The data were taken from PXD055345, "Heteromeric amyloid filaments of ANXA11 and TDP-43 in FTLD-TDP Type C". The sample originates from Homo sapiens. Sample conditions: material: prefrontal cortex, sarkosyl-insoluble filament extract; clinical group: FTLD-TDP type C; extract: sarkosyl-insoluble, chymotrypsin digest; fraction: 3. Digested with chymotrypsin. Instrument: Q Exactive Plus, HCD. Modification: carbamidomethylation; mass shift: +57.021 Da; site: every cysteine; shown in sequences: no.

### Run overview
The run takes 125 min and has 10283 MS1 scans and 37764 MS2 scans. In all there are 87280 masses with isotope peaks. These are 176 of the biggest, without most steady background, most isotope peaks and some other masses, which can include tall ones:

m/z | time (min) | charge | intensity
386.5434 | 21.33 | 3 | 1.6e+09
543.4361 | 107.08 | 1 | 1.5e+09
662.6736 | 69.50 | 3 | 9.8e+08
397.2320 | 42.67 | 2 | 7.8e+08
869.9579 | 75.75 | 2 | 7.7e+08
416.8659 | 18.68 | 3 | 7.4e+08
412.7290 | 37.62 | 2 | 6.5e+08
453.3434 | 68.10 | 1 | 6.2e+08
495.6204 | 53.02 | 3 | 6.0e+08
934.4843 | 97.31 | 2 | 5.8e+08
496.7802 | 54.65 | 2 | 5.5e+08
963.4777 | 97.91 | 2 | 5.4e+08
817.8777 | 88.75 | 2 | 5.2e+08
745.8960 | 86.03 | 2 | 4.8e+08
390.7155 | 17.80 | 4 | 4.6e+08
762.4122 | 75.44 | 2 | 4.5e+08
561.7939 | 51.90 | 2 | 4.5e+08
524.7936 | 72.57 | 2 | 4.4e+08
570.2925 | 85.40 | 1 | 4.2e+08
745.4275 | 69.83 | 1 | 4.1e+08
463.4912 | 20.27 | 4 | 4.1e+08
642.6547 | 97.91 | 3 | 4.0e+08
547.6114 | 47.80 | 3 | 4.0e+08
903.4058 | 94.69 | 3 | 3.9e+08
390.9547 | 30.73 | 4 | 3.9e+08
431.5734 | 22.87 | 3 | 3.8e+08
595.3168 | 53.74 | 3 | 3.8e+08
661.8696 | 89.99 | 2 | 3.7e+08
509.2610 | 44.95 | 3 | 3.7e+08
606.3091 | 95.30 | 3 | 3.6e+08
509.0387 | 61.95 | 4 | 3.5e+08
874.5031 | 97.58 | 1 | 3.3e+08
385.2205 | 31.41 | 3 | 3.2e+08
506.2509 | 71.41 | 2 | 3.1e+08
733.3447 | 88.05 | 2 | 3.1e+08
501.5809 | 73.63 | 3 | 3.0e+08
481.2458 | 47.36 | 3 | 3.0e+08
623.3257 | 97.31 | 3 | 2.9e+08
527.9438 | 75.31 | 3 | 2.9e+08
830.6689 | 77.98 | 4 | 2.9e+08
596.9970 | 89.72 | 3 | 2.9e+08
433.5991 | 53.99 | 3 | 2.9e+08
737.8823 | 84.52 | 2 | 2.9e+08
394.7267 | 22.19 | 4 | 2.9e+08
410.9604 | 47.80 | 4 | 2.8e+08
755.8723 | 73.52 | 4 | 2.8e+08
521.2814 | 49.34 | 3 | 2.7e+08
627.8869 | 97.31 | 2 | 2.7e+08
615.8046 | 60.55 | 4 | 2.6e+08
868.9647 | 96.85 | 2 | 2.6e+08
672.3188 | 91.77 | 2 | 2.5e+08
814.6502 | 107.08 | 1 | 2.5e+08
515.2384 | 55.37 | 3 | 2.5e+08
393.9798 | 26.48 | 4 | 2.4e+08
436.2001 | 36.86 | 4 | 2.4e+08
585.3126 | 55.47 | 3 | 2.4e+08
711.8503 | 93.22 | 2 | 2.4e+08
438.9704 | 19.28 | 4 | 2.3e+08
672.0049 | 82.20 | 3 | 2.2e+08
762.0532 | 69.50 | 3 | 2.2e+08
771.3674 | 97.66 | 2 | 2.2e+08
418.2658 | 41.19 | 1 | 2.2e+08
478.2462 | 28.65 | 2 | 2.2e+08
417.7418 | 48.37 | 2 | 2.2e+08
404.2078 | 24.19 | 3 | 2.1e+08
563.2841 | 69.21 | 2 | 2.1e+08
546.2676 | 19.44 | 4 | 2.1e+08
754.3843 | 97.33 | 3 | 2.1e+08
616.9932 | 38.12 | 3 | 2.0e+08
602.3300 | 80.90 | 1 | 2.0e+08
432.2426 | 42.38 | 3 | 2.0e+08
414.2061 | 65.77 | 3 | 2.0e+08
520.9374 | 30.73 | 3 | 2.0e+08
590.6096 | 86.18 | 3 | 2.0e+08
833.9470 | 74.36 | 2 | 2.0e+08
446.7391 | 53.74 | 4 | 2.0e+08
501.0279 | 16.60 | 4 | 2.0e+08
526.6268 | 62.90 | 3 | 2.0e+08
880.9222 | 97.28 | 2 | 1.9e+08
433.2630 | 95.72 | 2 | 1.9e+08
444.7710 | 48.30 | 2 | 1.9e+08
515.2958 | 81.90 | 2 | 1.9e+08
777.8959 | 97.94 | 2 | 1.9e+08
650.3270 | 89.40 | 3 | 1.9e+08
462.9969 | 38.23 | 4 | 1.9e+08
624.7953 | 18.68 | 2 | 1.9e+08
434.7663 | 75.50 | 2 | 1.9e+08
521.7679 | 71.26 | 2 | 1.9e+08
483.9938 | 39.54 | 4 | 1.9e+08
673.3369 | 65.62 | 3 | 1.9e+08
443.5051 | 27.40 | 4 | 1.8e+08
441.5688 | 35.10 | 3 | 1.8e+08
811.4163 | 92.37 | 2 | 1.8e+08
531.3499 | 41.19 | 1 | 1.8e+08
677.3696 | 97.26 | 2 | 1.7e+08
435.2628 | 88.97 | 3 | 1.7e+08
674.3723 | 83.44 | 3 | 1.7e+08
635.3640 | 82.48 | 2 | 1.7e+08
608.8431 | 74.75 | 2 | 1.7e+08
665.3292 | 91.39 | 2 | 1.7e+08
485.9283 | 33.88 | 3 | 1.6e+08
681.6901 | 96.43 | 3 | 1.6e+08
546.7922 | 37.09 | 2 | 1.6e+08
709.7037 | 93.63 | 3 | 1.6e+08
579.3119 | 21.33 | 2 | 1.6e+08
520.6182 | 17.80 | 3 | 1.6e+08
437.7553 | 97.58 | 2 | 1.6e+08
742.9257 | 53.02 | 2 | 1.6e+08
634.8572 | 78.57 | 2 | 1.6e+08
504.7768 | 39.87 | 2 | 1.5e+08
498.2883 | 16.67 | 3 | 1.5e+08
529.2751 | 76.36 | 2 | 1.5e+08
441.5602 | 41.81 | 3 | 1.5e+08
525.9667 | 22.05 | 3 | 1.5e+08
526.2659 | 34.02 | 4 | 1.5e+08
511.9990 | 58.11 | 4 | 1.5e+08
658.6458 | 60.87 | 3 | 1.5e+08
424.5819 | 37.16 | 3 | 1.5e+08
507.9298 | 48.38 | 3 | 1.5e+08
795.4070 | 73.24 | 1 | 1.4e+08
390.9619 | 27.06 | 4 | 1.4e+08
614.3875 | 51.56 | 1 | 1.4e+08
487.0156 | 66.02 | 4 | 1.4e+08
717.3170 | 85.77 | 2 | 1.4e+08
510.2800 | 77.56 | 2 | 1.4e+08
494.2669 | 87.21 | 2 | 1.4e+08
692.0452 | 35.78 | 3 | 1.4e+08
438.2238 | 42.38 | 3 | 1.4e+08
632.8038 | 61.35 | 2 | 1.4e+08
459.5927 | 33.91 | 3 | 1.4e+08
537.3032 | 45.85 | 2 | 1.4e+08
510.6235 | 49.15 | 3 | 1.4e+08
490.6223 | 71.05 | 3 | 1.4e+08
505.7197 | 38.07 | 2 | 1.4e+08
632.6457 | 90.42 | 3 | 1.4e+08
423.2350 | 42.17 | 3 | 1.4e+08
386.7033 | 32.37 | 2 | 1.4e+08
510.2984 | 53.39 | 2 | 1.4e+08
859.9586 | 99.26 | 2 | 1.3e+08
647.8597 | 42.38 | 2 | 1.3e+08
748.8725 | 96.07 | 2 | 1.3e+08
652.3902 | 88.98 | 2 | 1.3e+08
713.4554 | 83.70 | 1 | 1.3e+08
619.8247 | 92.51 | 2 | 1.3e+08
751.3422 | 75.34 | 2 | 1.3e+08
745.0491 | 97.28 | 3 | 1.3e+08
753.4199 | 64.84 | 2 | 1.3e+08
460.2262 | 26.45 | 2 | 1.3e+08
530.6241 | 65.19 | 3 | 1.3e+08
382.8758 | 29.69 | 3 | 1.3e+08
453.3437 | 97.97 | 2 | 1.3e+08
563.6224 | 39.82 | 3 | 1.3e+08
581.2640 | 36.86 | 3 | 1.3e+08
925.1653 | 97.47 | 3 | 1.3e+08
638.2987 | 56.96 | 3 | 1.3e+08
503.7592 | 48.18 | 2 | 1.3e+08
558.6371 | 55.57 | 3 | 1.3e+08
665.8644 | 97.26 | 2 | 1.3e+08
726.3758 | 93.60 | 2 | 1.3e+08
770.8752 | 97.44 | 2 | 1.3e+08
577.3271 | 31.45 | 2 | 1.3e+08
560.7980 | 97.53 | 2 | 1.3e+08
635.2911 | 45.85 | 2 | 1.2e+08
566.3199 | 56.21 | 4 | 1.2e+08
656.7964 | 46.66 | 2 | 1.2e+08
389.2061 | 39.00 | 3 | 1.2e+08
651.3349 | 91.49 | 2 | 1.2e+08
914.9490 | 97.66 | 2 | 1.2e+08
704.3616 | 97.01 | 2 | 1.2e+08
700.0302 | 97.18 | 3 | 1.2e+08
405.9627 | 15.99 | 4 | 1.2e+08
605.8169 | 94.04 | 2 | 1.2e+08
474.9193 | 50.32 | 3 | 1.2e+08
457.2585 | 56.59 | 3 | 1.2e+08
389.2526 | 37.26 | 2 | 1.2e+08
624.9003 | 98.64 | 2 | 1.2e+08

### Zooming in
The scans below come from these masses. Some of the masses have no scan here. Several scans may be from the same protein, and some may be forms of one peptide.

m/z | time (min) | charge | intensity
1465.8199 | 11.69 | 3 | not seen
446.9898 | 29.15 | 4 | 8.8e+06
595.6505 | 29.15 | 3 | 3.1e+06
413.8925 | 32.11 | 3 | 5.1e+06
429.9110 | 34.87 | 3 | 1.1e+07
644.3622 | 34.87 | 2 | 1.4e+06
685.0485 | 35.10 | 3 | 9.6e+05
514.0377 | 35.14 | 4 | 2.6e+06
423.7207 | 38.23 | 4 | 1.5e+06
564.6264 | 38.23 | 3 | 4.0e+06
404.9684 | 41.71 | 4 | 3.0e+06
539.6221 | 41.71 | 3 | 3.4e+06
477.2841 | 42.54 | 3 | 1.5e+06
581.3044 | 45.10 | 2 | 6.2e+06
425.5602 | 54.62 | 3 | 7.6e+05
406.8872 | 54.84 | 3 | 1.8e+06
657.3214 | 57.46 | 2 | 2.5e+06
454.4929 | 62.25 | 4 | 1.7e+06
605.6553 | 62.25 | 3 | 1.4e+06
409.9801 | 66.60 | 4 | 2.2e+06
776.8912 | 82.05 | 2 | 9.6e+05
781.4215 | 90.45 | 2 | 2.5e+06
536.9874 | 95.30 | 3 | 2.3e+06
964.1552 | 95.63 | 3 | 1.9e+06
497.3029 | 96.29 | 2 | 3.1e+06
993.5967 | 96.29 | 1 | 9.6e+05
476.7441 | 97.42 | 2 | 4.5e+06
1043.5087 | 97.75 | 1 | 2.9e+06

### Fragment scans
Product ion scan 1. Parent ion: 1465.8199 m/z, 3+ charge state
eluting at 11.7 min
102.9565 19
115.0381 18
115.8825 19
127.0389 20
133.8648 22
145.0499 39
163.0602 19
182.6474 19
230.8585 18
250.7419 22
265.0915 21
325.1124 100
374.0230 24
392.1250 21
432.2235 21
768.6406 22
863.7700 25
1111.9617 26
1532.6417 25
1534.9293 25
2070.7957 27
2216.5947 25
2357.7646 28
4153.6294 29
Top hit: unknown

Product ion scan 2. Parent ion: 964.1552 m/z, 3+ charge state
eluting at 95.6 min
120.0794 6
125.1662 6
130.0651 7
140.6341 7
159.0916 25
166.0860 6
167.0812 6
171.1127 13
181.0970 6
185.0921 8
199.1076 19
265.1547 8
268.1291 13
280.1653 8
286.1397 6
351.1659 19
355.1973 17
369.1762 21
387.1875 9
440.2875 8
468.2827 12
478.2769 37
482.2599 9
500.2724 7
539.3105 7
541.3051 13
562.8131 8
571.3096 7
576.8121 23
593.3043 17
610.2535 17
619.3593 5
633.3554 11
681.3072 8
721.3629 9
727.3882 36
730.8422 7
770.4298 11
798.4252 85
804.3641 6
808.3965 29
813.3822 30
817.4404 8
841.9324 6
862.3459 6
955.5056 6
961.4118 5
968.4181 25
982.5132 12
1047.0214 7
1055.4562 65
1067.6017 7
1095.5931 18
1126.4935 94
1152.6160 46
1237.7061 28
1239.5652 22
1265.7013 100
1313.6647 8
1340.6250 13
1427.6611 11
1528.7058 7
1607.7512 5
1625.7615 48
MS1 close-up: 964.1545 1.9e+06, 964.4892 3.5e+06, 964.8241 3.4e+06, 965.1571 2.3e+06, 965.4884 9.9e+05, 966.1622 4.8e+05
Top hit: VRDVAWAPSIGLPTSTIASCSQDGRVF
Confidence in the match: confident
Alternative assignments: none found
Interpreted peaks: [(1265.7013, "b12"), (1126.4935, "y10"), (798.4252, "b7"), (1055.4562, "y9"), (1625.7615, "y15"), (1152.6160, "b11"), (478.2769, "y4"), (727.3882, "b6"), (813.3822, "y15++"), (808.3965, "y7"), (1237.7061, "a12"), (159.0916, "Imm-W"), (968.4181, "y8"), (576.8121, "b11++"), (199.1076, "internal-PT"), (1095.5931, "b10"), (355.1973, "internal-PSIG"), (593.3043, "y5"), (541.3051, "b5"), (171.1127, "internal-VA"), (1340.6250, "y12"), (982.5132, "b9"), (468.2827, "internal-PSIGL"), (633.3554, "b12++"), (770.4298, "a7"), (1427.6611, "y13"), (721.3629, "y6"), (387.1875, "internal-PTST"), (265.1547, "y2"), (1313.6647, "b25++"), (185.0921, "internal-PS"), (817.4404, "b16-H2O++"), (1047.0214, "y20++"), (1528.7058, "y14"), (571.3096, "internal-PTSTIA"), (500.2724, "internal-PTSTI"), (1067.6017, "a10"), (120.0794, "b2-NH3++"), (286.1397, "internal-DVA"), (167.0812, "internal-PS-H2O"), (166.0860, "y1"), (181.0970, "internal-PT-H2O"), (1607.7512, "y15-H2O")]

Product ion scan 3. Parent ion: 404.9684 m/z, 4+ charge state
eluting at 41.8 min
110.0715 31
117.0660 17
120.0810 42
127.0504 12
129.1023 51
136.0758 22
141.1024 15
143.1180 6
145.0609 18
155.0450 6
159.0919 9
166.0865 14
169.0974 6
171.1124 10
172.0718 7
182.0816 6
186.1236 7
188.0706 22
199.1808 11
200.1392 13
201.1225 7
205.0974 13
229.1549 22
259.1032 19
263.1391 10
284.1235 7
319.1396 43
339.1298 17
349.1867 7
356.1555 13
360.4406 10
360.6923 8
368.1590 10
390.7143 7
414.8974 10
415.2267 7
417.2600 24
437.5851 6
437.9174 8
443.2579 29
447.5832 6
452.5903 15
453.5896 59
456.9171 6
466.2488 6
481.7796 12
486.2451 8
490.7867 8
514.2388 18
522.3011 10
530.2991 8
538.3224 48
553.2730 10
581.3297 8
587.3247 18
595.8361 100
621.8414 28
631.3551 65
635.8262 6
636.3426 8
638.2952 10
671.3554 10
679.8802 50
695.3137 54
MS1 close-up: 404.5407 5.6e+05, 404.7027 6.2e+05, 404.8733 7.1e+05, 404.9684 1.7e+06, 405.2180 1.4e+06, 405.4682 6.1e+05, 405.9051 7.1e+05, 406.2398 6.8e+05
Top hit: SGNPADLEKRRQVF
Confidence in the match: confident
Alternative assignments: none found
Interpreted peaks: [(595.8361, "y9++"), (631.3551, "y10++"), (453.5896, "y11+++"), (679.8802, "y11++"), (538.3224, "y8++"), (120.0810, "Imm-F"), (417.2600, "y6++"), (259.1032, "b3"), (145.0609, "b2"), (587.3247, "y9-NH3++"), (117.0660, "a2"), (339.1298, "b4-NH3"), (141.1024, "internal-PA-CO"), (166.0865, "y1"), (356.1555, "b4"), (481.7796, "y7++"), (127.0504, "b2-H2O"), (284.1235, "internal-PAD"), (172.0718, "internal-GN"), (169.0974, "internal-PA")]

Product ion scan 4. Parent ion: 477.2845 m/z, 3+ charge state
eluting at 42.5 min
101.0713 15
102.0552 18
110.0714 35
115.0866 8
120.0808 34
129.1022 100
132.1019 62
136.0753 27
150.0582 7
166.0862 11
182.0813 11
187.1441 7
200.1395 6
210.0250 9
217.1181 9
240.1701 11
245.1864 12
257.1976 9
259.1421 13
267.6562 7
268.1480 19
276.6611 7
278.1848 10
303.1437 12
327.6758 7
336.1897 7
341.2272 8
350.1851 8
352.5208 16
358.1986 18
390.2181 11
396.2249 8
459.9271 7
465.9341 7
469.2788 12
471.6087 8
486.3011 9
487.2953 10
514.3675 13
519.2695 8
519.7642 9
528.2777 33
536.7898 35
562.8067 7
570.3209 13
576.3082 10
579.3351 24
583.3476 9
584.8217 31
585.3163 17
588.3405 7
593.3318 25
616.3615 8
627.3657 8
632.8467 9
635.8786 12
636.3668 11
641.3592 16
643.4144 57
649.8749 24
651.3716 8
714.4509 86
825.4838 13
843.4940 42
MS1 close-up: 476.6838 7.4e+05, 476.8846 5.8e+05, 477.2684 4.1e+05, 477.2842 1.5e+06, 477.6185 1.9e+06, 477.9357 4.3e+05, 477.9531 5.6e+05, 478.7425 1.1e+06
Top hit: KKTTQEAERILL
Confidence in the match: confident
Alternative assignments: none found
Interpreted peaks: [(129.1022, "b2++"), (714.4509, "y6"), (132.1019, "y1"), (643.4144, "y5"), (843.4940, "y7"), (536.7898, "b9++"), (528.2777, "b9-NH3++"), (584.8217, "b10-NH3++"), (593.3318, "b10++"), (649.8749, "b11++"), (102.0552, "Imm-E"), (641.3592, "b11-NH3++"), (101.0713, "Imm-Q"), (514.3675, "y4"), (570.3209, "b5-NH3"), (825.4838, "y7-H2O"), (245.1864, "y2"), (240.1701, "b2-NH3"), (257.1976, "b2"), (471.6087, "precursor-NH3+++"), (651.3716, "y11++"), (350.1851, "b6-NH3++")]

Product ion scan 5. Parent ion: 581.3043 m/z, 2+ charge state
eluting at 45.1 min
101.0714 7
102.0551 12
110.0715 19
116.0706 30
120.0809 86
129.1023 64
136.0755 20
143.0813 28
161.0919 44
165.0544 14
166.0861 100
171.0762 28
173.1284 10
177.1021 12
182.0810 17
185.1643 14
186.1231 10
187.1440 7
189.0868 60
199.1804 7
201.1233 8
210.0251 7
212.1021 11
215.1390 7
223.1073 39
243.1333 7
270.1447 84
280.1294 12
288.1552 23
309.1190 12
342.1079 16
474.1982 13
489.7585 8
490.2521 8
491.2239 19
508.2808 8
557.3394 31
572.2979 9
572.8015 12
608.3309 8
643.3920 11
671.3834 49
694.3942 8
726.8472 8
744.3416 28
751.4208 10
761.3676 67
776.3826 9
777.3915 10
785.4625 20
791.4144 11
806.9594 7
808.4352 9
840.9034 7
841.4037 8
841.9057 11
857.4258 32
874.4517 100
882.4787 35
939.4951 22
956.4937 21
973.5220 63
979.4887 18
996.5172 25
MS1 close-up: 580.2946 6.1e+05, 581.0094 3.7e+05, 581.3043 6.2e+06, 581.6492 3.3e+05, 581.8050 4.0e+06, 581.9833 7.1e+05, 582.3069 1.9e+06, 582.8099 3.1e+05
Top hit: STVIRNPNGGF
Confidence in the match: confident
Alternative assignments: none found
Interpreted peaks: [(166.0861, "y1"), (874.4517, "y8"), (120.0809, "Imm-F"), (270.1447, "b3-H2O"), (761.3676, "y7"), (973.5220, "y9"), (189.0868, "b2"), (671.3834, "b6"), (161.0919, "a2"), (223.1073, "y2"), (882.4787, "b8"), (857.4258, "y8-NH3"), (557.3394, "b5"), (744.3416, "y7-NH3"), (171.0762, "b2-H2O"), (996.5172, "b10"), (288.1552, "b3"), (939.4951, "b9"), (956.4937, "y9-NH3"), (491.2239, "y5"), (979.4887, "b10-NH3"), (474.1982, "y5-NH3"), (280.1294, "y3"), (572.8015, "precursor-H2O++ 13C"), (643.3920, "a6"), (212.1021, "internal-NP"), (173.1284, "internal-TV-CO"), (572.2979, "precursor-H2O++"), (201.1233, "internal-TV"), (490.2521, "b10-NH3++"), (489.7585, "b10-H2O++")]

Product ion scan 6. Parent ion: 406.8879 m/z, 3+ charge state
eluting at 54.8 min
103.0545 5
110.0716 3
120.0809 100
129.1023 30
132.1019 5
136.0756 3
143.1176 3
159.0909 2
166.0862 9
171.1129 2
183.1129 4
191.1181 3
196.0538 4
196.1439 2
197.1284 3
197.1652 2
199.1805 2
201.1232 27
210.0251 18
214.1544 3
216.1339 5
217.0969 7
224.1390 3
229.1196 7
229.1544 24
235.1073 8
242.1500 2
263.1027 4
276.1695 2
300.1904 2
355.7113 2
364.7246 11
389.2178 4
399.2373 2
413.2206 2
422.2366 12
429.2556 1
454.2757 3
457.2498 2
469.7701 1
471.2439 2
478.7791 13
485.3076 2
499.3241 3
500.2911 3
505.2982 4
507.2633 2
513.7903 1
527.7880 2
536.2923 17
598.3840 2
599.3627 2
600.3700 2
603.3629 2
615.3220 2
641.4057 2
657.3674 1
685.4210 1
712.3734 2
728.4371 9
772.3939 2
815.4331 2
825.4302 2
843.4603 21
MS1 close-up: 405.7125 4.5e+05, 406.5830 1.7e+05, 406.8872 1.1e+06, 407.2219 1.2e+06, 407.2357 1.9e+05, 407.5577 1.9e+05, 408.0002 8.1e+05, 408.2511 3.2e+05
Top hit: FDIDSGRKAPL
Confidence in the match: confident
Alternative assignments: none found
Interpreted peaks: [(120.0809, "Imm-F"), (201.1232, "internal-DI-CO"), (229.1544, "y2"), (843.4603, "y8"), (536.2923, "y10++"), (478.7791, "y9++"), (422.2366, "y8++"), (364.7246, "y7++"), (728.4371, "y7"), (235.1073, "a2"), (229.1196, "internal-DI"), (132.1019, "y1"), (263.1027, "b2"), (300.1904, "y3"), (641.4057, "y6"), (429.2556, "internal-SGRK"), (469.7701, "y9-H2O++")]

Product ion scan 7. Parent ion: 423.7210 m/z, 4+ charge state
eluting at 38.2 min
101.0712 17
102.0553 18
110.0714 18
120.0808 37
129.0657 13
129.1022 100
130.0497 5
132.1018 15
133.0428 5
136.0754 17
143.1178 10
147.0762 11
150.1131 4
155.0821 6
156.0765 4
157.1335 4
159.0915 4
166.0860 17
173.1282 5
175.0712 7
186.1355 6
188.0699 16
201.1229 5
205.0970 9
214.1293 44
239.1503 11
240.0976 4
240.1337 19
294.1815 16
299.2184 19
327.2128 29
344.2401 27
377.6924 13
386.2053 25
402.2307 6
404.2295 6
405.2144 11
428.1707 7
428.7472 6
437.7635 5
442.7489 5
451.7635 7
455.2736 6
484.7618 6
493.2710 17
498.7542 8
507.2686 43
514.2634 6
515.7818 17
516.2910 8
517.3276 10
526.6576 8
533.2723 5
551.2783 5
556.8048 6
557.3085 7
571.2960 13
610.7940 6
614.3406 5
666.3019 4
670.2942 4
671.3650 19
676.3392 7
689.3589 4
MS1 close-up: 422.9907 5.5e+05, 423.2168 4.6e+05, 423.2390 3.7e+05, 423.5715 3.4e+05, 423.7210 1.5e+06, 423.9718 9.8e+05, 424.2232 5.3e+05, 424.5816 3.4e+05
Top hit: RGLQCRIEQEQKF
Confidence in the match: confident
Alternative assignments: none found
Interpreted peaks: [(214.1293, "b2"), (507.2686, "b8++"), (120.0808, "Imm-F"), (327.2128, "b3"), (386.2053, "b6++"), (299.2184, "a3"), (102.0553, "Imm-E"), (166.0860, "y1"), (101.0712, "Imm-Q"), (294.1815, "y2"), (571.2960, "b9++"), (377.6924, "b6-NH3++"), (405.2144, "y3-NH3"), (498.7542, "b8-NH3++"), (455.2736, "b4"), (186.1355, "a2"), (514.2634, "internal-QEQK"), (404.2295, "y3-H2O"), (610.7940, "y9-NH3++"), (551.2783, "y4"), (533.2723, "y4-H2O"), (442.7489, "b7++"), (133.0428, "Imm-C(cam)")]

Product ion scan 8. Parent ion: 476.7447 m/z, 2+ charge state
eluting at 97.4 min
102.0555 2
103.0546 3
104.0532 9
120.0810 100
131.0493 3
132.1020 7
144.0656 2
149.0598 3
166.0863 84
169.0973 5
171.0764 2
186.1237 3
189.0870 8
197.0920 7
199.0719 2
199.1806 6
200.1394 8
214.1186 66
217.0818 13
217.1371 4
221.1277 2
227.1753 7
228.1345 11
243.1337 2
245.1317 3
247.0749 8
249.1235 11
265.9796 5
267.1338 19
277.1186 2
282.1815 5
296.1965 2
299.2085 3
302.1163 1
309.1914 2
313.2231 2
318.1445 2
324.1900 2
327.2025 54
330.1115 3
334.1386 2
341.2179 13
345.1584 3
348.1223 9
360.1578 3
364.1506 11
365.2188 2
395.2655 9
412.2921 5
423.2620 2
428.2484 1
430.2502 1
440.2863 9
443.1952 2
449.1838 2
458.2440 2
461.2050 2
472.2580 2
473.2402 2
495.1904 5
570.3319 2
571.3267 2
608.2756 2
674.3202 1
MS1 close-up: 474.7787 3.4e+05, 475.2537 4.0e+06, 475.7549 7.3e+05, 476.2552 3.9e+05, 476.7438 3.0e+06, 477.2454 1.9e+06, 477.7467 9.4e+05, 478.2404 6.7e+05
Top hit: VNLIMDTF
Confidence in the match: confident
Alternative assignments: none found
Interpreted peaks: [(120.0810, "Imm-F"), (166.0863, "y1"), (214.1186, "b2"), (327.2025, "b3"), (267.1338, "y2"), (217.0818, "internal-DT"), (341.2179, "internal-NLI"), (249.1235, "y2-H2O"), (364.1506, "y3-H2O"), (228.1345, "internal-NL"), (440.2863, "b4"), (104.0532, "Imm-M"), (348.1223, "internal-MDT"), (189.0870, "internal-DT-CO"), (247.0749, "internal-MD"), (200.1394, "internal-NL-CO"), (227.1753, "internal-LI"), (197.0920, "b2-NH3"), (199.1806, "internal-LI-CO"), (412.2921, "a4"), (495.1904, "y4-H2O"), (217.1371, "internal-IM-CO"), (360.1578, "internal-IMD"), (330.1115, "internal-MDT-H2O"), (245.1317, "internal-IM"), (299.2085, "a3"), (186.1237, "a2"), (423.2620, "b4-NH3"), (571.3267, "b5"), (472.2580, "internal-NLIM"), (608.2756, "y5-H2O"), (309.1914, "b3-H2O"), (473.2402, "internal-LIMD"), (199.0719, "internal-DT-H2O"), (461.2050, "internal-IMDT")]

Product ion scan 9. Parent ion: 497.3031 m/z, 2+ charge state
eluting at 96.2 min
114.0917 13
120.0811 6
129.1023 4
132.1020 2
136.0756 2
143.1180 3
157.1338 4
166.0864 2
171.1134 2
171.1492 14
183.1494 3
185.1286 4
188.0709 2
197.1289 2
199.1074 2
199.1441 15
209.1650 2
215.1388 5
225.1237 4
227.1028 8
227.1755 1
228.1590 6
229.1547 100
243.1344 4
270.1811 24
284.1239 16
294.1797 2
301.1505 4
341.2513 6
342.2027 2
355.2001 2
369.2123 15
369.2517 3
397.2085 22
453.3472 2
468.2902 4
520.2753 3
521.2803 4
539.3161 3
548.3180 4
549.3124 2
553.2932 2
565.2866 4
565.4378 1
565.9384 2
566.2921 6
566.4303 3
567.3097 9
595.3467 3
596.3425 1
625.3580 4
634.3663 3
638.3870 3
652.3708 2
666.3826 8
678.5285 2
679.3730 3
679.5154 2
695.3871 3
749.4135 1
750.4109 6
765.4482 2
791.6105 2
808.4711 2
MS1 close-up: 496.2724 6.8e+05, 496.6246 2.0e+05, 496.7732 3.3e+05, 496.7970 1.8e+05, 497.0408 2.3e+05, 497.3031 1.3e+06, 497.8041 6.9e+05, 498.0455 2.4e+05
Top hit: VVAVPEGLPL
Confidence in the match: confident
Alternative assignments: none found
Interpreted peaks: [(229.1547, "y2"), (270.1811, "b3"), (397.2085, "internal-AVPE"), (284.1239, "internal-PEG"), (199.1441, "b2"), (171.1492, "a2"), (114.0917, "y1-H2O"), (227.1028, "internal-PE"), (625.3580, "y6"), (595.3467, "b6"), (634.3663, "b7-H2O"), (143.1180, "internal-VA-CO"), (369.2517, "b4"), (197.1289, "internal-VP"), (199.1074, "internal-PE-CO"), (132.1020, "y1"), (765.4482, "b8"), (652.3708, "b7"), (171.1134, "internal-VA")]

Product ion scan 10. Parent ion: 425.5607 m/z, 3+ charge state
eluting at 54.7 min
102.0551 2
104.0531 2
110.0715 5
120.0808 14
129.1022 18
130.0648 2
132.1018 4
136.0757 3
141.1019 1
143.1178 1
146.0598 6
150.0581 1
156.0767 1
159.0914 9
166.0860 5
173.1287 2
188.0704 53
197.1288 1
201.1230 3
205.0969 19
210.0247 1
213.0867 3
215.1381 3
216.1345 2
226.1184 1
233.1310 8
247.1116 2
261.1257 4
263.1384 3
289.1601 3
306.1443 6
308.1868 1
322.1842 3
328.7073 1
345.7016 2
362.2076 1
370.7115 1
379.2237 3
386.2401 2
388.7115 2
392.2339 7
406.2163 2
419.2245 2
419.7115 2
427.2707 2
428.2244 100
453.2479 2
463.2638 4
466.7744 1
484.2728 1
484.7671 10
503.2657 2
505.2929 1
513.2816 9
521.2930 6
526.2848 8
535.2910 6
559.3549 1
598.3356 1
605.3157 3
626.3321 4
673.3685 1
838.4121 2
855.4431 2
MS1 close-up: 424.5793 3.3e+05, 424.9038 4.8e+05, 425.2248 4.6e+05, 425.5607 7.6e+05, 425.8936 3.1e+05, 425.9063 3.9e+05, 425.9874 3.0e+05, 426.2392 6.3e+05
Top hit: RRTTGAPDITW selected as M+1
Confidence in the match: confident
Alternative assignments: none found
Interpreted peaks: [(428.2244, "b8++"), (205.0969, "y1"), (484.7671, "b9++"), (159.0914, "Imm-W"), (526.2848, "b10-H2O++"), (306.1443, "y2"), (535.2910, "b10++"), (626.3321, "b6-NH3"), (213.0867, "internal-PD"), (322.1842, "b6++"), (215.1381, "internal-IT"), (419.7115, "b8-NH3++"), (838.4121, "b8-NH3"), (855.4431, "b8"), (419.2245, "y3"), (226.1184, "internal-GAP"), (370.7115, "b7++"), (197.1288, "internal-IT-H2O")]

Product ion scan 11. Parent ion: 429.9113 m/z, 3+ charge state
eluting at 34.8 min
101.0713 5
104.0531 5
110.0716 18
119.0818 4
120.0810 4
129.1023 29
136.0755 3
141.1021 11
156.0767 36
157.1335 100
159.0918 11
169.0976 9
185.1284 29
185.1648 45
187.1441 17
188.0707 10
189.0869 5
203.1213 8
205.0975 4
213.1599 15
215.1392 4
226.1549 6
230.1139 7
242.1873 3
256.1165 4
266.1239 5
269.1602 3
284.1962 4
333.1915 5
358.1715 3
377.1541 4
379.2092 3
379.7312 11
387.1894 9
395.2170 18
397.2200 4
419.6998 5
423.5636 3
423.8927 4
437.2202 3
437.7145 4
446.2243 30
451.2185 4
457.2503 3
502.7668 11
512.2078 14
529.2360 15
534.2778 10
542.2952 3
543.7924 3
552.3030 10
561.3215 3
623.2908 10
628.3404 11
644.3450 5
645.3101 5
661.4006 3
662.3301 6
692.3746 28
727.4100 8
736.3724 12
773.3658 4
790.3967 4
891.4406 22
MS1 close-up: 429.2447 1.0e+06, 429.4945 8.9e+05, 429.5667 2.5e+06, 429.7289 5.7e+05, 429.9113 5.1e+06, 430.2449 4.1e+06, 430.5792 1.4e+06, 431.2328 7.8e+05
Top hit: AIVITQQHQIH
Confidence in the match: confident
Alternative assignments: none found
Interpreted peaks: [(157.1335, "a2"), (185.1648, "internal-IV-CO"), (156.0767, "y1"), (446.2243, "y7++"), (185.1284, "b2"), (891.4406, "y7"), (110.0716, "Imm-H"), (187.1441, "internal-IT-CO"), (213.1599, "internal-IV"), (502.7668, "y8++"), (534.2778, "y4"), (552.3030, "y9++"), (387.1894, "y6-NH3++"), (230.1139, "internal-TQ"), (662.3301, "y5"), (645.3101, "y5-NH3"), (101.0713, "Imm-Q"), (266.1239, "internal-QH"), (215.1392, "internal-IT"), (790.3967, "y6"), (397.2200, "y3"), (437.7145, "y7-NH3++"), (284.1962, "b3"), (773.3658, "y6-NH3"), (269.1602, "y2"), (437.2202, "y7-H2O++"), (543.7924, "y9-NH3++"), (379.2092, "y3-H2O"), (358.1715, "internal-TQQ")]

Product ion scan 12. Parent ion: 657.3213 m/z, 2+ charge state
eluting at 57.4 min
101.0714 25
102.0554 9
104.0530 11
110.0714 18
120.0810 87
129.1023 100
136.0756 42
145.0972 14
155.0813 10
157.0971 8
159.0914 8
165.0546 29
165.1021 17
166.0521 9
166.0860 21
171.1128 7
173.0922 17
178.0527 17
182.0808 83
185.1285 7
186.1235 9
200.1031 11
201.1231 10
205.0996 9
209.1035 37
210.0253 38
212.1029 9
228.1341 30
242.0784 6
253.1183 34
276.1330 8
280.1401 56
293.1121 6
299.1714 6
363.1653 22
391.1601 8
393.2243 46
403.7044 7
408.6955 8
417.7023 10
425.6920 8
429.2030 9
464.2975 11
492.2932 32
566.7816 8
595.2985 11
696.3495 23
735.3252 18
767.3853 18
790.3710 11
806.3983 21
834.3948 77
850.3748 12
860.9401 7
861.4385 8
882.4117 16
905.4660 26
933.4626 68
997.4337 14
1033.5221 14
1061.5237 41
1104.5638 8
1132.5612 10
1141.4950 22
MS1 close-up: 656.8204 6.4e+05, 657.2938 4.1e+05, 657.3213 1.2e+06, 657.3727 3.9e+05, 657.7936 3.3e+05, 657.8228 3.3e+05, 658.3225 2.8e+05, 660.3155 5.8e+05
Top hit: TMNRMTVVQAY
Confidence in the match: confident
Alternative assignments: none found
Interpreted peaks: [(182.0808, "y1"), (834.3948, "b7"), (933.4626, "b8"), (136.0756, "Imm-Y"), (1061.5237, "b9"), (253.1183, "y2"), (905.4660, "a8"), (101.0714, "Imm-Q"), (363.1653, "y3-H2O"), (806.3983, "a7"), (735.3252, "b6"), (1033.5221, "a9"), (104.0530, "Imm-M"), (417.7023, "b7++"), (1132.5612, "b10"), (205.0996, "a2"), (408.6955, "b7-H2O++"), (566.7816, "b10++"), (1104.5638, "a10"), (299.1714, "internal-VQA")]
Apparently also in the isolation window: ATGSDDATCRLF [z=2] - y1 166.0860, b2 173.0922, y4 595.2985, y5 696.3495, y6 767.3853, y7 882.4117, y8 997.4337, y10 1141.4950

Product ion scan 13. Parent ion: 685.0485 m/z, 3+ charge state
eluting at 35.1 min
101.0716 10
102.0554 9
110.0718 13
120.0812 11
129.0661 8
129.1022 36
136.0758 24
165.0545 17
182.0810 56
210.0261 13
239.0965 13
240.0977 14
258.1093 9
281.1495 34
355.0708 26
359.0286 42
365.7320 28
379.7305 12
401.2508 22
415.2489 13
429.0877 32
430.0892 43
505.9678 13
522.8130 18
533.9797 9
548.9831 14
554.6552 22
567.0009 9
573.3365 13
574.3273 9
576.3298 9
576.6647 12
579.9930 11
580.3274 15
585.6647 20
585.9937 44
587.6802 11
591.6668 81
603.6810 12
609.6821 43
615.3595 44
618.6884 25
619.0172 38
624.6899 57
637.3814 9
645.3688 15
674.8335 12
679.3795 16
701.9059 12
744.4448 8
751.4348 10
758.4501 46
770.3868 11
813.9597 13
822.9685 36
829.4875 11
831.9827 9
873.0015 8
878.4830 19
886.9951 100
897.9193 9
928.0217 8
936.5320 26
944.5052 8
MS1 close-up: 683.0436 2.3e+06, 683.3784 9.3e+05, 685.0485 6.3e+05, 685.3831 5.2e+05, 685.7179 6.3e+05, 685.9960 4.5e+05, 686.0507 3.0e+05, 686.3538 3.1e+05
Top hit: TTRSKAIASKTKEIEQVY
Confidence in the match: confident
Alternative assignments: none found
Interpreted peaks: [(886.9951, "b16++"), (182.0810, "y1"), (758.4501, "b7"), (822.9685, "b15++"), (281.1495, "y2"), (936.5320, "b17++"), (136.0758, "Imm-Y"), (878.4830, "b16-NH3++"), (522.8130, "b10++"), (679.3795, "precursor-NH3+++"), (645.3688, "b6"), (813.9597, "b15-H2O++"), (573.3365, "b11++"), (415.2489, "b8++"), (701.9059, "b13++"), (379.7305, "b7++"), (829.4875, "b8"), (101.0716, "Imm-Q"), (102.0554, "Imm-E"), (637.3814, "b12++"), (574.3273, "b5"), (928.0217, "b17-NH3++")]

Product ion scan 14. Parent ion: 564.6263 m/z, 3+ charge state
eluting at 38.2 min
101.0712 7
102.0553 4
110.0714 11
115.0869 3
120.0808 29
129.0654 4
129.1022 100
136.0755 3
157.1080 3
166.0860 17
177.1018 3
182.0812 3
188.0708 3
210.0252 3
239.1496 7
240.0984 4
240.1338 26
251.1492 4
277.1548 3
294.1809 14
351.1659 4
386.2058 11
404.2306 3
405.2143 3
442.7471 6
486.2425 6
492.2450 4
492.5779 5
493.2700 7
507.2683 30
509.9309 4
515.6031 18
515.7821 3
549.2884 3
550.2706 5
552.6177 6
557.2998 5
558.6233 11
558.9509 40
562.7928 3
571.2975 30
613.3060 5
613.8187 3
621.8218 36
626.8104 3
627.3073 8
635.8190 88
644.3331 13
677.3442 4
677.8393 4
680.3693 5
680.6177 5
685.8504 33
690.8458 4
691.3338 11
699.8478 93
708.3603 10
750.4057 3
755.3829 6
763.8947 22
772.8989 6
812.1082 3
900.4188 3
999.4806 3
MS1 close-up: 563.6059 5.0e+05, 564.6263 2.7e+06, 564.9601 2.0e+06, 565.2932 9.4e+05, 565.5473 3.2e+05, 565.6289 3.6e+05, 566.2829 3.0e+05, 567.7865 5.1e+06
The same neutral mass as scan 7, in a different charge state and at about the same time. The peaks in common include that scan's b6++, b7++, b8++, b9++, y1 and y2.
Top hit: RGLQCRIEQEQKF
Confidence in the match: confident
Alternative assignments: none found
Interpreted peaks: [(699.8478, "b11++"), (635.8190, "b10++"), (558.9509, "precursor-NH3+++"), (571.2975, "b9++"), (507.2683, "b8++"), (120.0808, "Imm-F"), (763.8947, "b12++"), (166.0860, "y1"), (294.1809, "y2"), (386.2058, "b6++"), (558.6233, "precursor-H2O+++"), (691.3338, "b11-NH3++"), (627.3073, "b10-NH3++"), (101.0712, "Imm-Q"), (442.7471, "b7++"), (755.3829, "b12-NH3++"), (102.0553, "Imm-E"), (690.8458, "b11-H2O++"), (626.8104, "b10-H2O++"), (404.2306, "y3-H2O"), (405.2143, "y3-NH3"), (277.1548, "y2-NH3")]

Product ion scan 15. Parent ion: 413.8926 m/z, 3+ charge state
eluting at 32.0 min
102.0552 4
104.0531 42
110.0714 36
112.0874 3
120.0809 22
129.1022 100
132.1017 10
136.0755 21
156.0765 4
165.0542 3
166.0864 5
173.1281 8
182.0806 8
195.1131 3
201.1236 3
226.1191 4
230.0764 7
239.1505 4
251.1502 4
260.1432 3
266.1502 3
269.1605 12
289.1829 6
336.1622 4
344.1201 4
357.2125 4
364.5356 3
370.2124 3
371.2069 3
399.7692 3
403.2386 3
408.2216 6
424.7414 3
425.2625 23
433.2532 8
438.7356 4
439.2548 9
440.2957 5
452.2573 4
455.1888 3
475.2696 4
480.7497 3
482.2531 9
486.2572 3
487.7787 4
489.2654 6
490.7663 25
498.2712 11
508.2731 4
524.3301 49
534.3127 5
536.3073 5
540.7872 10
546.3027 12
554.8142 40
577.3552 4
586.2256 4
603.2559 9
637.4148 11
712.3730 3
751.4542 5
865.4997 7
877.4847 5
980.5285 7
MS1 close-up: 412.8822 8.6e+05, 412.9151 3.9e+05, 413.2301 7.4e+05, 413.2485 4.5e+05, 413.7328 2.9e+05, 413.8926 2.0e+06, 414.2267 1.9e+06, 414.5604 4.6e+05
Top hit: MKDNNLVRHL
Confidence in the match: confident
Alternative assignments: none found
Interpreted peaks: [(524.3301, "y4"), (104.0531, "Imm-M"), (554.8142, "y9++"), (110.0714, "Imm-H"), (490.7663, "y8++"), (425.2625, "y3"), (546.3027, "y9-NH3++"), (269.1605, "y2"), (637.4148, "y5"), (132.1017, "y1"), (603.2559, "b5"), (482.2531, "y8-NH3++"), (433.2532, "y7++"), (980.5285, "y8"), (230.0764, "internal-DN"), (865.4997, "y7"), (751.4542, "y6"), (586.2256, "b5-NH3"), (344.1201, "internal-DNN"), (251.1502, "y2-H2O"), (260.1432, "b2"), (370.2124, "y9+++"), (424.7414, "y7-NH3++"), (486.2572, "b8++"), (112.0874, "Imm-R-NH3")]

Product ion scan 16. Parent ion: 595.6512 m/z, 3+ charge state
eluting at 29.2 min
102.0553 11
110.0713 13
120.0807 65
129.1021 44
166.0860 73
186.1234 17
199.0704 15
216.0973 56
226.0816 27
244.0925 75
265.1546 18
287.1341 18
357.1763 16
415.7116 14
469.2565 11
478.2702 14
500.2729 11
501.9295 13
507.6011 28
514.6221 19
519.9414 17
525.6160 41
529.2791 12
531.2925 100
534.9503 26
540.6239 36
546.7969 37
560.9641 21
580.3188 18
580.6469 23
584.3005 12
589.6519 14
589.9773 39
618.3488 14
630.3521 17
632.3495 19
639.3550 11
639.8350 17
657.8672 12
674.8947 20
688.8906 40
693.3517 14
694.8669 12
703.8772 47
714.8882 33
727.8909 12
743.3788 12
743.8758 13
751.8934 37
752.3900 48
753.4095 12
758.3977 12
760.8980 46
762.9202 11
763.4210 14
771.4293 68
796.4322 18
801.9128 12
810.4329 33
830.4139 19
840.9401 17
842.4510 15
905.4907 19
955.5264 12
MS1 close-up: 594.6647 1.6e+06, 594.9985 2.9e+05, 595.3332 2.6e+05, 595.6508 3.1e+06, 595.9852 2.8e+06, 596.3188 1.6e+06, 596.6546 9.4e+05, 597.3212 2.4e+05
Top hit: NEINSRKIHGEKNVF
Confidence in the match: confident
Alternative assignments: none found
Interpreted peaks: [(244.0925, "b2"), (166.0860, "y1"), (771.4293, "y13++"), (120.0807, "Imm-F"), (216.0973, "a2"), (752.3900, "b13-NH3++"), (703.8772, "b12++"), (760.8980, "b13++"), (589.9773, "precursor-NH3+++"), (751.8934, "b13-H2O++"), (546.7969, "b9++"), (714.8882, "y12++"), (810.4329, "b14++"), (226.0816, "b2-H2O"), (830.4139, "y7"), (514.6221, "y13+++"), (265.1546, "y2"), (639.8350, "b11++"), (357.1763, "b3"), (842.4510, "b7"), (693.3517, "y6"), (589.6519, "precursor-H2O+++"), (415.7116, "y7++"), (478.2702, "b8++"), (763.4210, "y13-NH3++ 13C"), (110.0713, "Imm-H"), (694.8669, "b12-H2O++"), (955.5264, "b8"), (801.9128, "b14-NH3++"), (657.8672, "y11++"), (762.9202, "y13-NH3++"), (102.0553, "Imm-E")]

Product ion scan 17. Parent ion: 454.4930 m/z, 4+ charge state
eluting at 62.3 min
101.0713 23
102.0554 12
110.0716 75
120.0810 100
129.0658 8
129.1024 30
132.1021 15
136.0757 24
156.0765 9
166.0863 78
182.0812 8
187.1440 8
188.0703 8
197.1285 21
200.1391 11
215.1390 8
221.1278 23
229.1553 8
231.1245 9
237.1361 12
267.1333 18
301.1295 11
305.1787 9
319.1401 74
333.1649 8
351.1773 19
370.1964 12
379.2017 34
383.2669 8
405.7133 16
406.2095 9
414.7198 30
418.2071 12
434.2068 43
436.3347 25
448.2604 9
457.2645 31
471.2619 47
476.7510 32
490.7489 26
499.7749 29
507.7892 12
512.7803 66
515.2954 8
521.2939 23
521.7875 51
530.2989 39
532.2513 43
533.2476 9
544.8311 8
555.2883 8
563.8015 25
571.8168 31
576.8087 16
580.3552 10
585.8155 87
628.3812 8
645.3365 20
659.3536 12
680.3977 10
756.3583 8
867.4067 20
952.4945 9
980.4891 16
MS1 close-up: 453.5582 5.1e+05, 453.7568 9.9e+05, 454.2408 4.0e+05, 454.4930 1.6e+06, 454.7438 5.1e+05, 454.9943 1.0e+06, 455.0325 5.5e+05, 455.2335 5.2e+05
Top hit: ELRSRDALTQINVHY
Confidence in the match: confident
Alternative assignments: none found
Interpreted peaks: [(585.8155, "b10++"), (110.0716, "Imm-H"), (319.1401, "y2"), (512.7803, "b9-H2O++"), (521.7875, "b9++"), (471.2619, "b8++"), (532.2513, "y4"), (379.2017, "b6++"), (414.7198, "b7++"), (136.0757, "Imm-Y"), (101.0713, "Imm-Q"), (645.3365, "y5"), (351.1773, "internal-NVH"), (405.7133, "b7-H2O++"), (576.8087, "b10-H2O++"), (418.2071, "y3"), (370.1964, "b6-H2O++"), (102.0554, "a1"), (237.1361, "internal-VH"), (301.1295, "y2-H2O"), (406.2095, "b7-NH3++"), (182.0812, "y1"), (215.1390, "a2")]

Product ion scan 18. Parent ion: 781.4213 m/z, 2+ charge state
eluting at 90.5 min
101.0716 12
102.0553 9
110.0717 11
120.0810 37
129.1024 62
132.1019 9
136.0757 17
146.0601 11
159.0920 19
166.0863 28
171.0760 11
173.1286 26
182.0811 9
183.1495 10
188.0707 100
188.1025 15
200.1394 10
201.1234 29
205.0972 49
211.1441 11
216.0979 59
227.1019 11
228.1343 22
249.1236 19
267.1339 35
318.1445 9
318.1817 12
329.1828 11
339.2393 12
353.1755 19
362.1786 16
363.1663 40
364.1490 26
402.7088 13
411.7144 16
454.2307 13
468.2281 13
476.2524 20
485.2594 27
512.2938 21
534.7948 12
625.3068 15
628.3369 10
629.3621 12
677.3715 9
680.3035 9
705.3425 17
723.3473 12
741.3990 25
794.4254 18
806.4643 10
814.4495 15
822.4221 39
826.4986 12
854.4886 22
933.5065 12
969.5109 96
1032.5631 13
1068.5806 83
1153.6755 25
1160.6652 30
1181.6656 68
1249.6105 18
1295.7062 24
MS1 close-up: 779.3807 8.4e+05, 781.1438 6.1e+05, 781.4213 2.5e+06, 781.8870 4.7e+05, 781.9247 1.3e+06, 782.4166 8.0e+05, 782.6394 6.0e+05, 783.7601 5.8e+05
Top hit: NRIQTQIDVINTF
Confidence in the match: confident
Alternative assignments: none found
Interpreted peaks: [(969.5109, "b8"), (1068.5806, "b9"), (1181.6656, "b10"), (363.1663, "y3-H2O"), (120.0810, "Imm-F"), (267.1339, "y2"), (166.0863, "y1"), (485.2594, "b8++"), (364.1490, "y3-NH3"), (741.3990, "b6"), (1153.6755, "a10"), (1295.7062, "b11"), (854.4886, "b7"), (512.2938, "b4"), (476.2524, "y4-H2O"), (249.1236, "y2-H2O"), (534.7948, "b9++"), (101.0716, "Imm-Q"), (329.1828, "internal-INT")]

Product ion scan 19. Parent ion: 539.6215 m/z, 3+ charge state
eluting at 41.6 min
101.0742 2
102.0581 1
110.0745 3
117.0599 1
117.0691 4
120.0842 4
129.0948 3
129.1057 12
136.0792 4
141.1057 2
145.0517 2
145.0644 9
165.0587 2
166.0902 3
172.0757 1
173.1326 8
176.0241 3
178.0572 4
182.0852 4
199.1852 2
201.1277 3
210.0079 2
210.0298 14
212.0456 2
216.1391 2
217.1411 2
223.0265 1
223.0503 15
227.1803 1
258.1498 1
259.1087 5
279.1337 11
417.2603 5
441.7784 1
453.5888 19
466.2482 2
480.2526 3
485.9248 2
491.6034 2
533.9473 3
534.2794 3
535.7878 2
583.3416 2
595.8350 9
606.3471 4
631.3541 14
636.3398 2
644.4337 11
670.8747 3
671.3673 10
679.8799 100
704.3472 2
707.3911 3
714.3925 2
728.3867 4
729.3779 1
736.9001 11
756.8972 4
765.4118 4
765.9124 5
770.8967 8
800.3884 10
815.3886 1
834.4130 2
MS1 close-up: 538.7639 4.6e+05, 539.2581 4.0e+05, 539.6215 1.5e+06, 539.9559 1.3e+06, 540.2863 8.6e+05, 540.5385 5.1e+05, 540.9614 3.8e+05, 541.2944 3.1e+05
Same neutral mass as scan 3, in a different charge state and at about the same time. The peaks in common include that scan's y6++, y9++, y10++, y11++ and y11+++.
Top hit: SGNPADLEKRRQVF
Confidence in the match: fairly confident
Alternative assignments: none found
Interpreted peaks: [(679.8799, "y11++"), (453.5888, "y11+++"), (631.3541, "y10++"), (736.9001, "y12++"), (671.3673, "y11-NH3++"), (595.8350, "y9++"), (765.9124, "y13++ 13C"), (417.2603, "y6++"), (756.8972, "y13-NH3++"), (765.4118, "y13++"), (728.3867, "y12-NH3++"), (534.2794, "precursor-NH3+++ 13C"), (670.8747, "y11-H2O++"), (533.9473, "precursor-NH3+++"), (491.6034, "y12+++")]

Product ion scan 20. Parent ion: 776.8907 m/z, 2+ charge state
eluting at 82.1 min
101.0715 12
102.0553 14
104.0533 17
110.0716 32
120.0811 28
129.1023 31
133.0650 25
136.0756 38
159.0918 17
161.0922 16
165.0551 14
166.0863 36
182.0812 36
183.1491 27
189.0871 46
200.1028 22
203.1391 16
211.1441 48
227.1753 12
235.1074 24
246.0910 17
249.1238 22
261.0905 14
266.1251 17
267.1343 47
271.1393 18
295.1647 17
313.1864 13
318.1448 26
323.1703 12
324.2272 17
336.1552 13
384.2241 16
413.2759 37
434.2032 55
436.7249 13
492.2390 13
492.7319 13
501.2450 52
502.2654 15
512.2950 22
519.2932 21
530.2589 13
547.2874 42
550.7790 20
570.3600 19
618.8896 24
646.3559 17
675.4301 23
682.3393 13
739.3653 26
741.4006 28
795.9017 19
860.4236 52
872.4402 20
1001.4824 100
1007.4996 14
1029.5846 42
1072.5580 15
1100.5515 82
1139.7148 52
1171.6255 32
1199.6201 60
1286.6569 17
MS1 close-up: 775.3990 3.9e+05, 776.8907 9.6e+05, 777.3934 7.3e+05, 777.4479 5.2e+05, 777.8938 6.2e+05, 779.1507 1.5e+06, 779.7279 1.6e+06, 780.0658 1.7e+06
Top hit: NRIQTQMEVVSTF
Confidence in the match: confident
Alternative assignments: none found
Interpreted peaks: [(1001.4824, "b8"), (1100.5515, "b9"), (1199.6201, "b10"), (501.2450, "b8++"), (267.1343, "y2"), (166.0863, "y1"), (1171.6255, "a10"), (120.0811, "Imm-F"), (741.4006, "b6"), (512.2950, "b4"), (249.1238, "y2-H2O"), (550.7790, "b9++"), (872.4402, "b7"), (104.0533, "Imm-M"), (1286.6569, "b11"), (1072.5580, "a9"), (102.0553, "Imm-E"), (436.7249, "b7++"), (336.1552, "y3-H2O"), (492.7319, "b8-NH3++"), (492.2390, "b8-H2O++"), (101.0715, "Imm-Q")]

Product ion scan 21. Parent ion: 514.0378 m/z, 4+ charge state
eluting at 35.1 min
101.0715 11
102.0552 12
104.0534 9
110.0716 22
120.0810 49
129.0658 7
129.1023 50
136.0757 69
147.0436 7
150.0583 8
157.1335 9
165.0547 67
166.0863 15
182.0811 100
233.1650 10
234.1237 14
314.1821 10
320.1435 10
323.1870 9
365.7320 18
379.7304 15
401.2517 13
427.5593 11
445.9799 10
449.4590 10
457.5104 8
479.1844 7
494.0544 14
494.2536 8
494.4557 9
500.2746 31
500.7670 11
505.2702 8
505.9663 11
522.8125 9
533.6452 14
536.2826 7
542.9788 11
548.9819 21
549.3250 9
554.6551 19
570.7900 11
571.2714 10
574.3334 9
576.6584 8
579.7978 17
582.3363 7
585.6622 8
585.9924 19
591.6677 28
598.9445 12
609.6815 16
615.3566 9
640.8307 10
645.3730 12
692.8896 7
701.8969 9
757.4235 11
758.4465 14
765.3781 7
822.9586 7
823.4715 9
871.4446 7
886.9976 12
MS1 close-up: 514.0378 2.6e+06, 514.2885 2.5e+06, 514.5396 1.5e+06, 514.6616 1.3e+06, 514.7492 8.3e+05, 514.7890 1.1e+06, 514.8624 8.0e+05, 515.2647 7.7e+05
Same neutral mass as scan 13, at another charge and at about the same time. Shared peaks include that scan's b6, b7, b7++, b10++, b13++, b15++, b16++ and y1.
Top hit: TTRSKAIASKTKEIEQVY
Confidence in the match: confident
Alternative assignments: none found
Interpreted peaks: [(182.0811, "y1"), (136.0757, "Imm-Y"), (500.2746, "internal-KEIE"), (591.6677, "b16+++"), (548.9819, "b15+++"), (379.7304, "b7++"), (758.4465, "b7"), (886.9976, "b16++"), (645.3730, "b6"), (102.0552, "Imm-E"), (101.0715, "Imm-Q"), (505.9663, "b14+++"), (314.1821, "b6-H2O++"), (701.8969, "b13++"), (574.3334, "b5"), (522.8125, "b10++"), (323.1870, "b6++"), (505.2702, "y8++"), (822.9586, "b15++"), (692.8896, "b13-H2O++")]

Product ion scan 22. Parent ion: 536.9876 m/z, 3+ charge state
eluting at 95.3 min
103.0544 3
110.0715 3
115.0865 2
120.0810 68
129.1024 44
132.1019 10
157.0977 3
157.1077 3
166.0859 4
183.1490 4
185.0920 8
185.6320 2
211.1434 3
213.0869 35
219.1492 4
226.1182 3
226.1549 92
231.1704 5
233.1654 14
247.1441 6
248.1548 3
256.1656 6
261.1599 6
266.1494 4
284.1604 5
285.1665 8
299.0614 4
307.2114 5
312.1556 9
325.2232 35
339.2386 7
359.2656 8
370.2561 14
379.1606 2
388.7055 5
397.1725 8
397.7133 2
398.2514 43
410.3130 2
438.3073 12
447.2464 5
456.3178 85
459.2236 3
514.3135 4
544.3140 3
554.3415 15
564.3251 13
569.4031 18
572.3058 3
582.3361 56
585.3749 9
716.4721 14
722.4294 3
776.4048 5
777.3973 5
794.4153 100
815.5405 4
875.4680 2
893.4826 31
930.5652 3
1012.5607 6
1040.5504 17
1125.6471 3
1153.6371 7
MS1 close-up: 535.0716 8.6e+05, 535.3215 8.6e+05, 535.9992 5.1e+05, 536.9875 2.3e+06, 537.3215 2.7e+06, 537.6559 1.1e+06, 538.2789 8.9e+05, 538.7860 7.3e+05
Top hit: RQIPSPDVFLPKVL
Confidence in the match: confident
Alternative assignments: none found
Interpreted peaks: [(794.4153, "b7"), (226.1549, "internal-PK"), (456.3178, "y4"), (120.0810, "Imm-F"), (582.3361, "b5"), (398.2514, "b3"), (213.0869, "internal-PD"), (325.2232, "internal-PKV"), (893.4826, "b8"), (569.4031, "y5"), (1040.5504, "b9"), (554.3415, "a5"), (370.2561, "a3"), (716.4721, "y6"), (233.1654, "internal-FL-CO"), (564.3251, "b5-H2O"), (438.3073, "y4-H2O"), (132.1019, "y1"), (312.1556, "internal-PDV"), (359.2656, "y3"), (397.1725, "internal-PSPD"), (185.0920, "internal-PS"), (285.1665, "b2"), (339.2386, "internal-LPK"), (1153.6371, "b10"), (1012.5607, "a9"), (261.1599, "internal-FL"), (247.1441, "internal-VF"), (231.1704, "y2"), (776.4048, "b7-H2O"), (447.2464, "b8++"), (388.7055, "b7-H2O++"), (514.3135, "y9++"), (183.1490, "internal-IP-CO"), (219.1492, "internal-VF-CO"), (815.5405, "y7"), (459.2236, "internal-PDVF"), (930.5652, "y8"), (157.0977, "internal-PS-CO"), (572.3058, "internal-PDVFL"), (211.1434, "internal-IP"), (1125.6471, "a10"), (248.1548, "b4++"), (875.4680, "b8-H2O"), (397.7133, "b7++")]

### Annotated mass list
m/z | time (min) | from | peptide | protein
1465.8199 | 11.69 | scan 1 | not assigned | -
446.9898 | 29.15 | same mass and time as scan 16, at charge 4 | NEINSRKIHGEKNVF | ATP2B4
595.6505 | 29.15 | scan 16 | NEINSRKIHGEKNVF | ATP2B4
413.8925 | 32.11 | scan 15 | MKDNNLVRHL | ATP2B4 (or a close relative)
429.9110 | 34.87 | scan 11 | AIVITQQHQIH | NCOA5
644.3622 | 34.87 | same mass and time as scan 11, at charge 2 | AIVITQQHQIH | NCOA5
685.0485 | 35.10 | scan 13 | TTRSKAIASKTKEIEQVY | PPHLN1
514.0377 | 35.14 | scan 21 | TTRSKAIASKTKEIEQVY | PPHLN1
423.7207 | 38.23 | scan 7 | RGLQCRIEQEQKF | ATP2B4
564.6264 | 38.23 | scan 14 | RGLQCRIEQEQKF | ATP2B4
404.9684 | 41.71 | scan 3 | SGNPADLEKRRQVF | ATP2B4
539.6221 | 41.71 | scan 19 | SGNPADLEKRRQVF | ATP2B4
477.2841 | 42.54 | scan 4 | KKTTQEAERILL | PPHLN1
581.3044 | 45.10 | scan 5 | STVIRNPNGGF | ATP2B4
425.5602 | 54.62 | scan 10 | RRTTGAPDITW selected as M+1 | PPHLN1
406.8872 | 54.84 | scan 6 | FDIDSGRKAPL | ATP2B4
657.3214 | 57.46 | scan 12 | TMNRMTVVQAY | ATP2B4 (or a close relative)
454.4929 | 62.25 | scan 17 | ELRSRDALTQINVHY | ATP2B4
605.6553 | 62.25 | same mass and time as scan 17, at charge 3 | ELRSRDALTQINVHY | ATP2B4
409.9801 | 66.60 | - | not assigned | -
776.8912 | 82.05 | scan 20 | NRIQTQMEVVSTF | a variant or close relative of ATP2B4
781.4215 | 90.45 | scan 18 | NRIQTQIDVINTF | ATP2B4
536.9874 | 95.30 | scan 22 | RQIPSPDVFLPKVL | ATP2B4
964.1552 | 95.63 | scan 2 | VRDVAWAPSIGLPTSTIASCSQDGRVF | SEC13
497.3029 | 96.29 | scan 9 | VVAVPEGLPL | ATP2B4 (or a close relative)
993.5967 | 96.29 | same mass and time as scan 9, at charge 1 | VVAVPEGLPL | ATP2B4 (or a close relative)
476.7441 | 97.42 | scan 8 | VNLIMDTF | ATP2B4 (or a close relative)
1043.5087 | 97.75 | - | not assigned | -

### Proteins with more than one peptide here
- Scans 3, 5, 6, 7, 8, 9, 12, 14, 15, 16, 17, 18, 19, 20 and 22: 13 peptides of Plasma membrane calcium-transporting ATPase 4 (ATP2B4, P23634) or of its close relatives.
- Scans 4, 10, 13 and 21: 3 peptides of Periphilin-1 (PPHLN1, Q8NEY8). These scans cover residues 288-305, 400-410 and 414-425 of its 458 residues.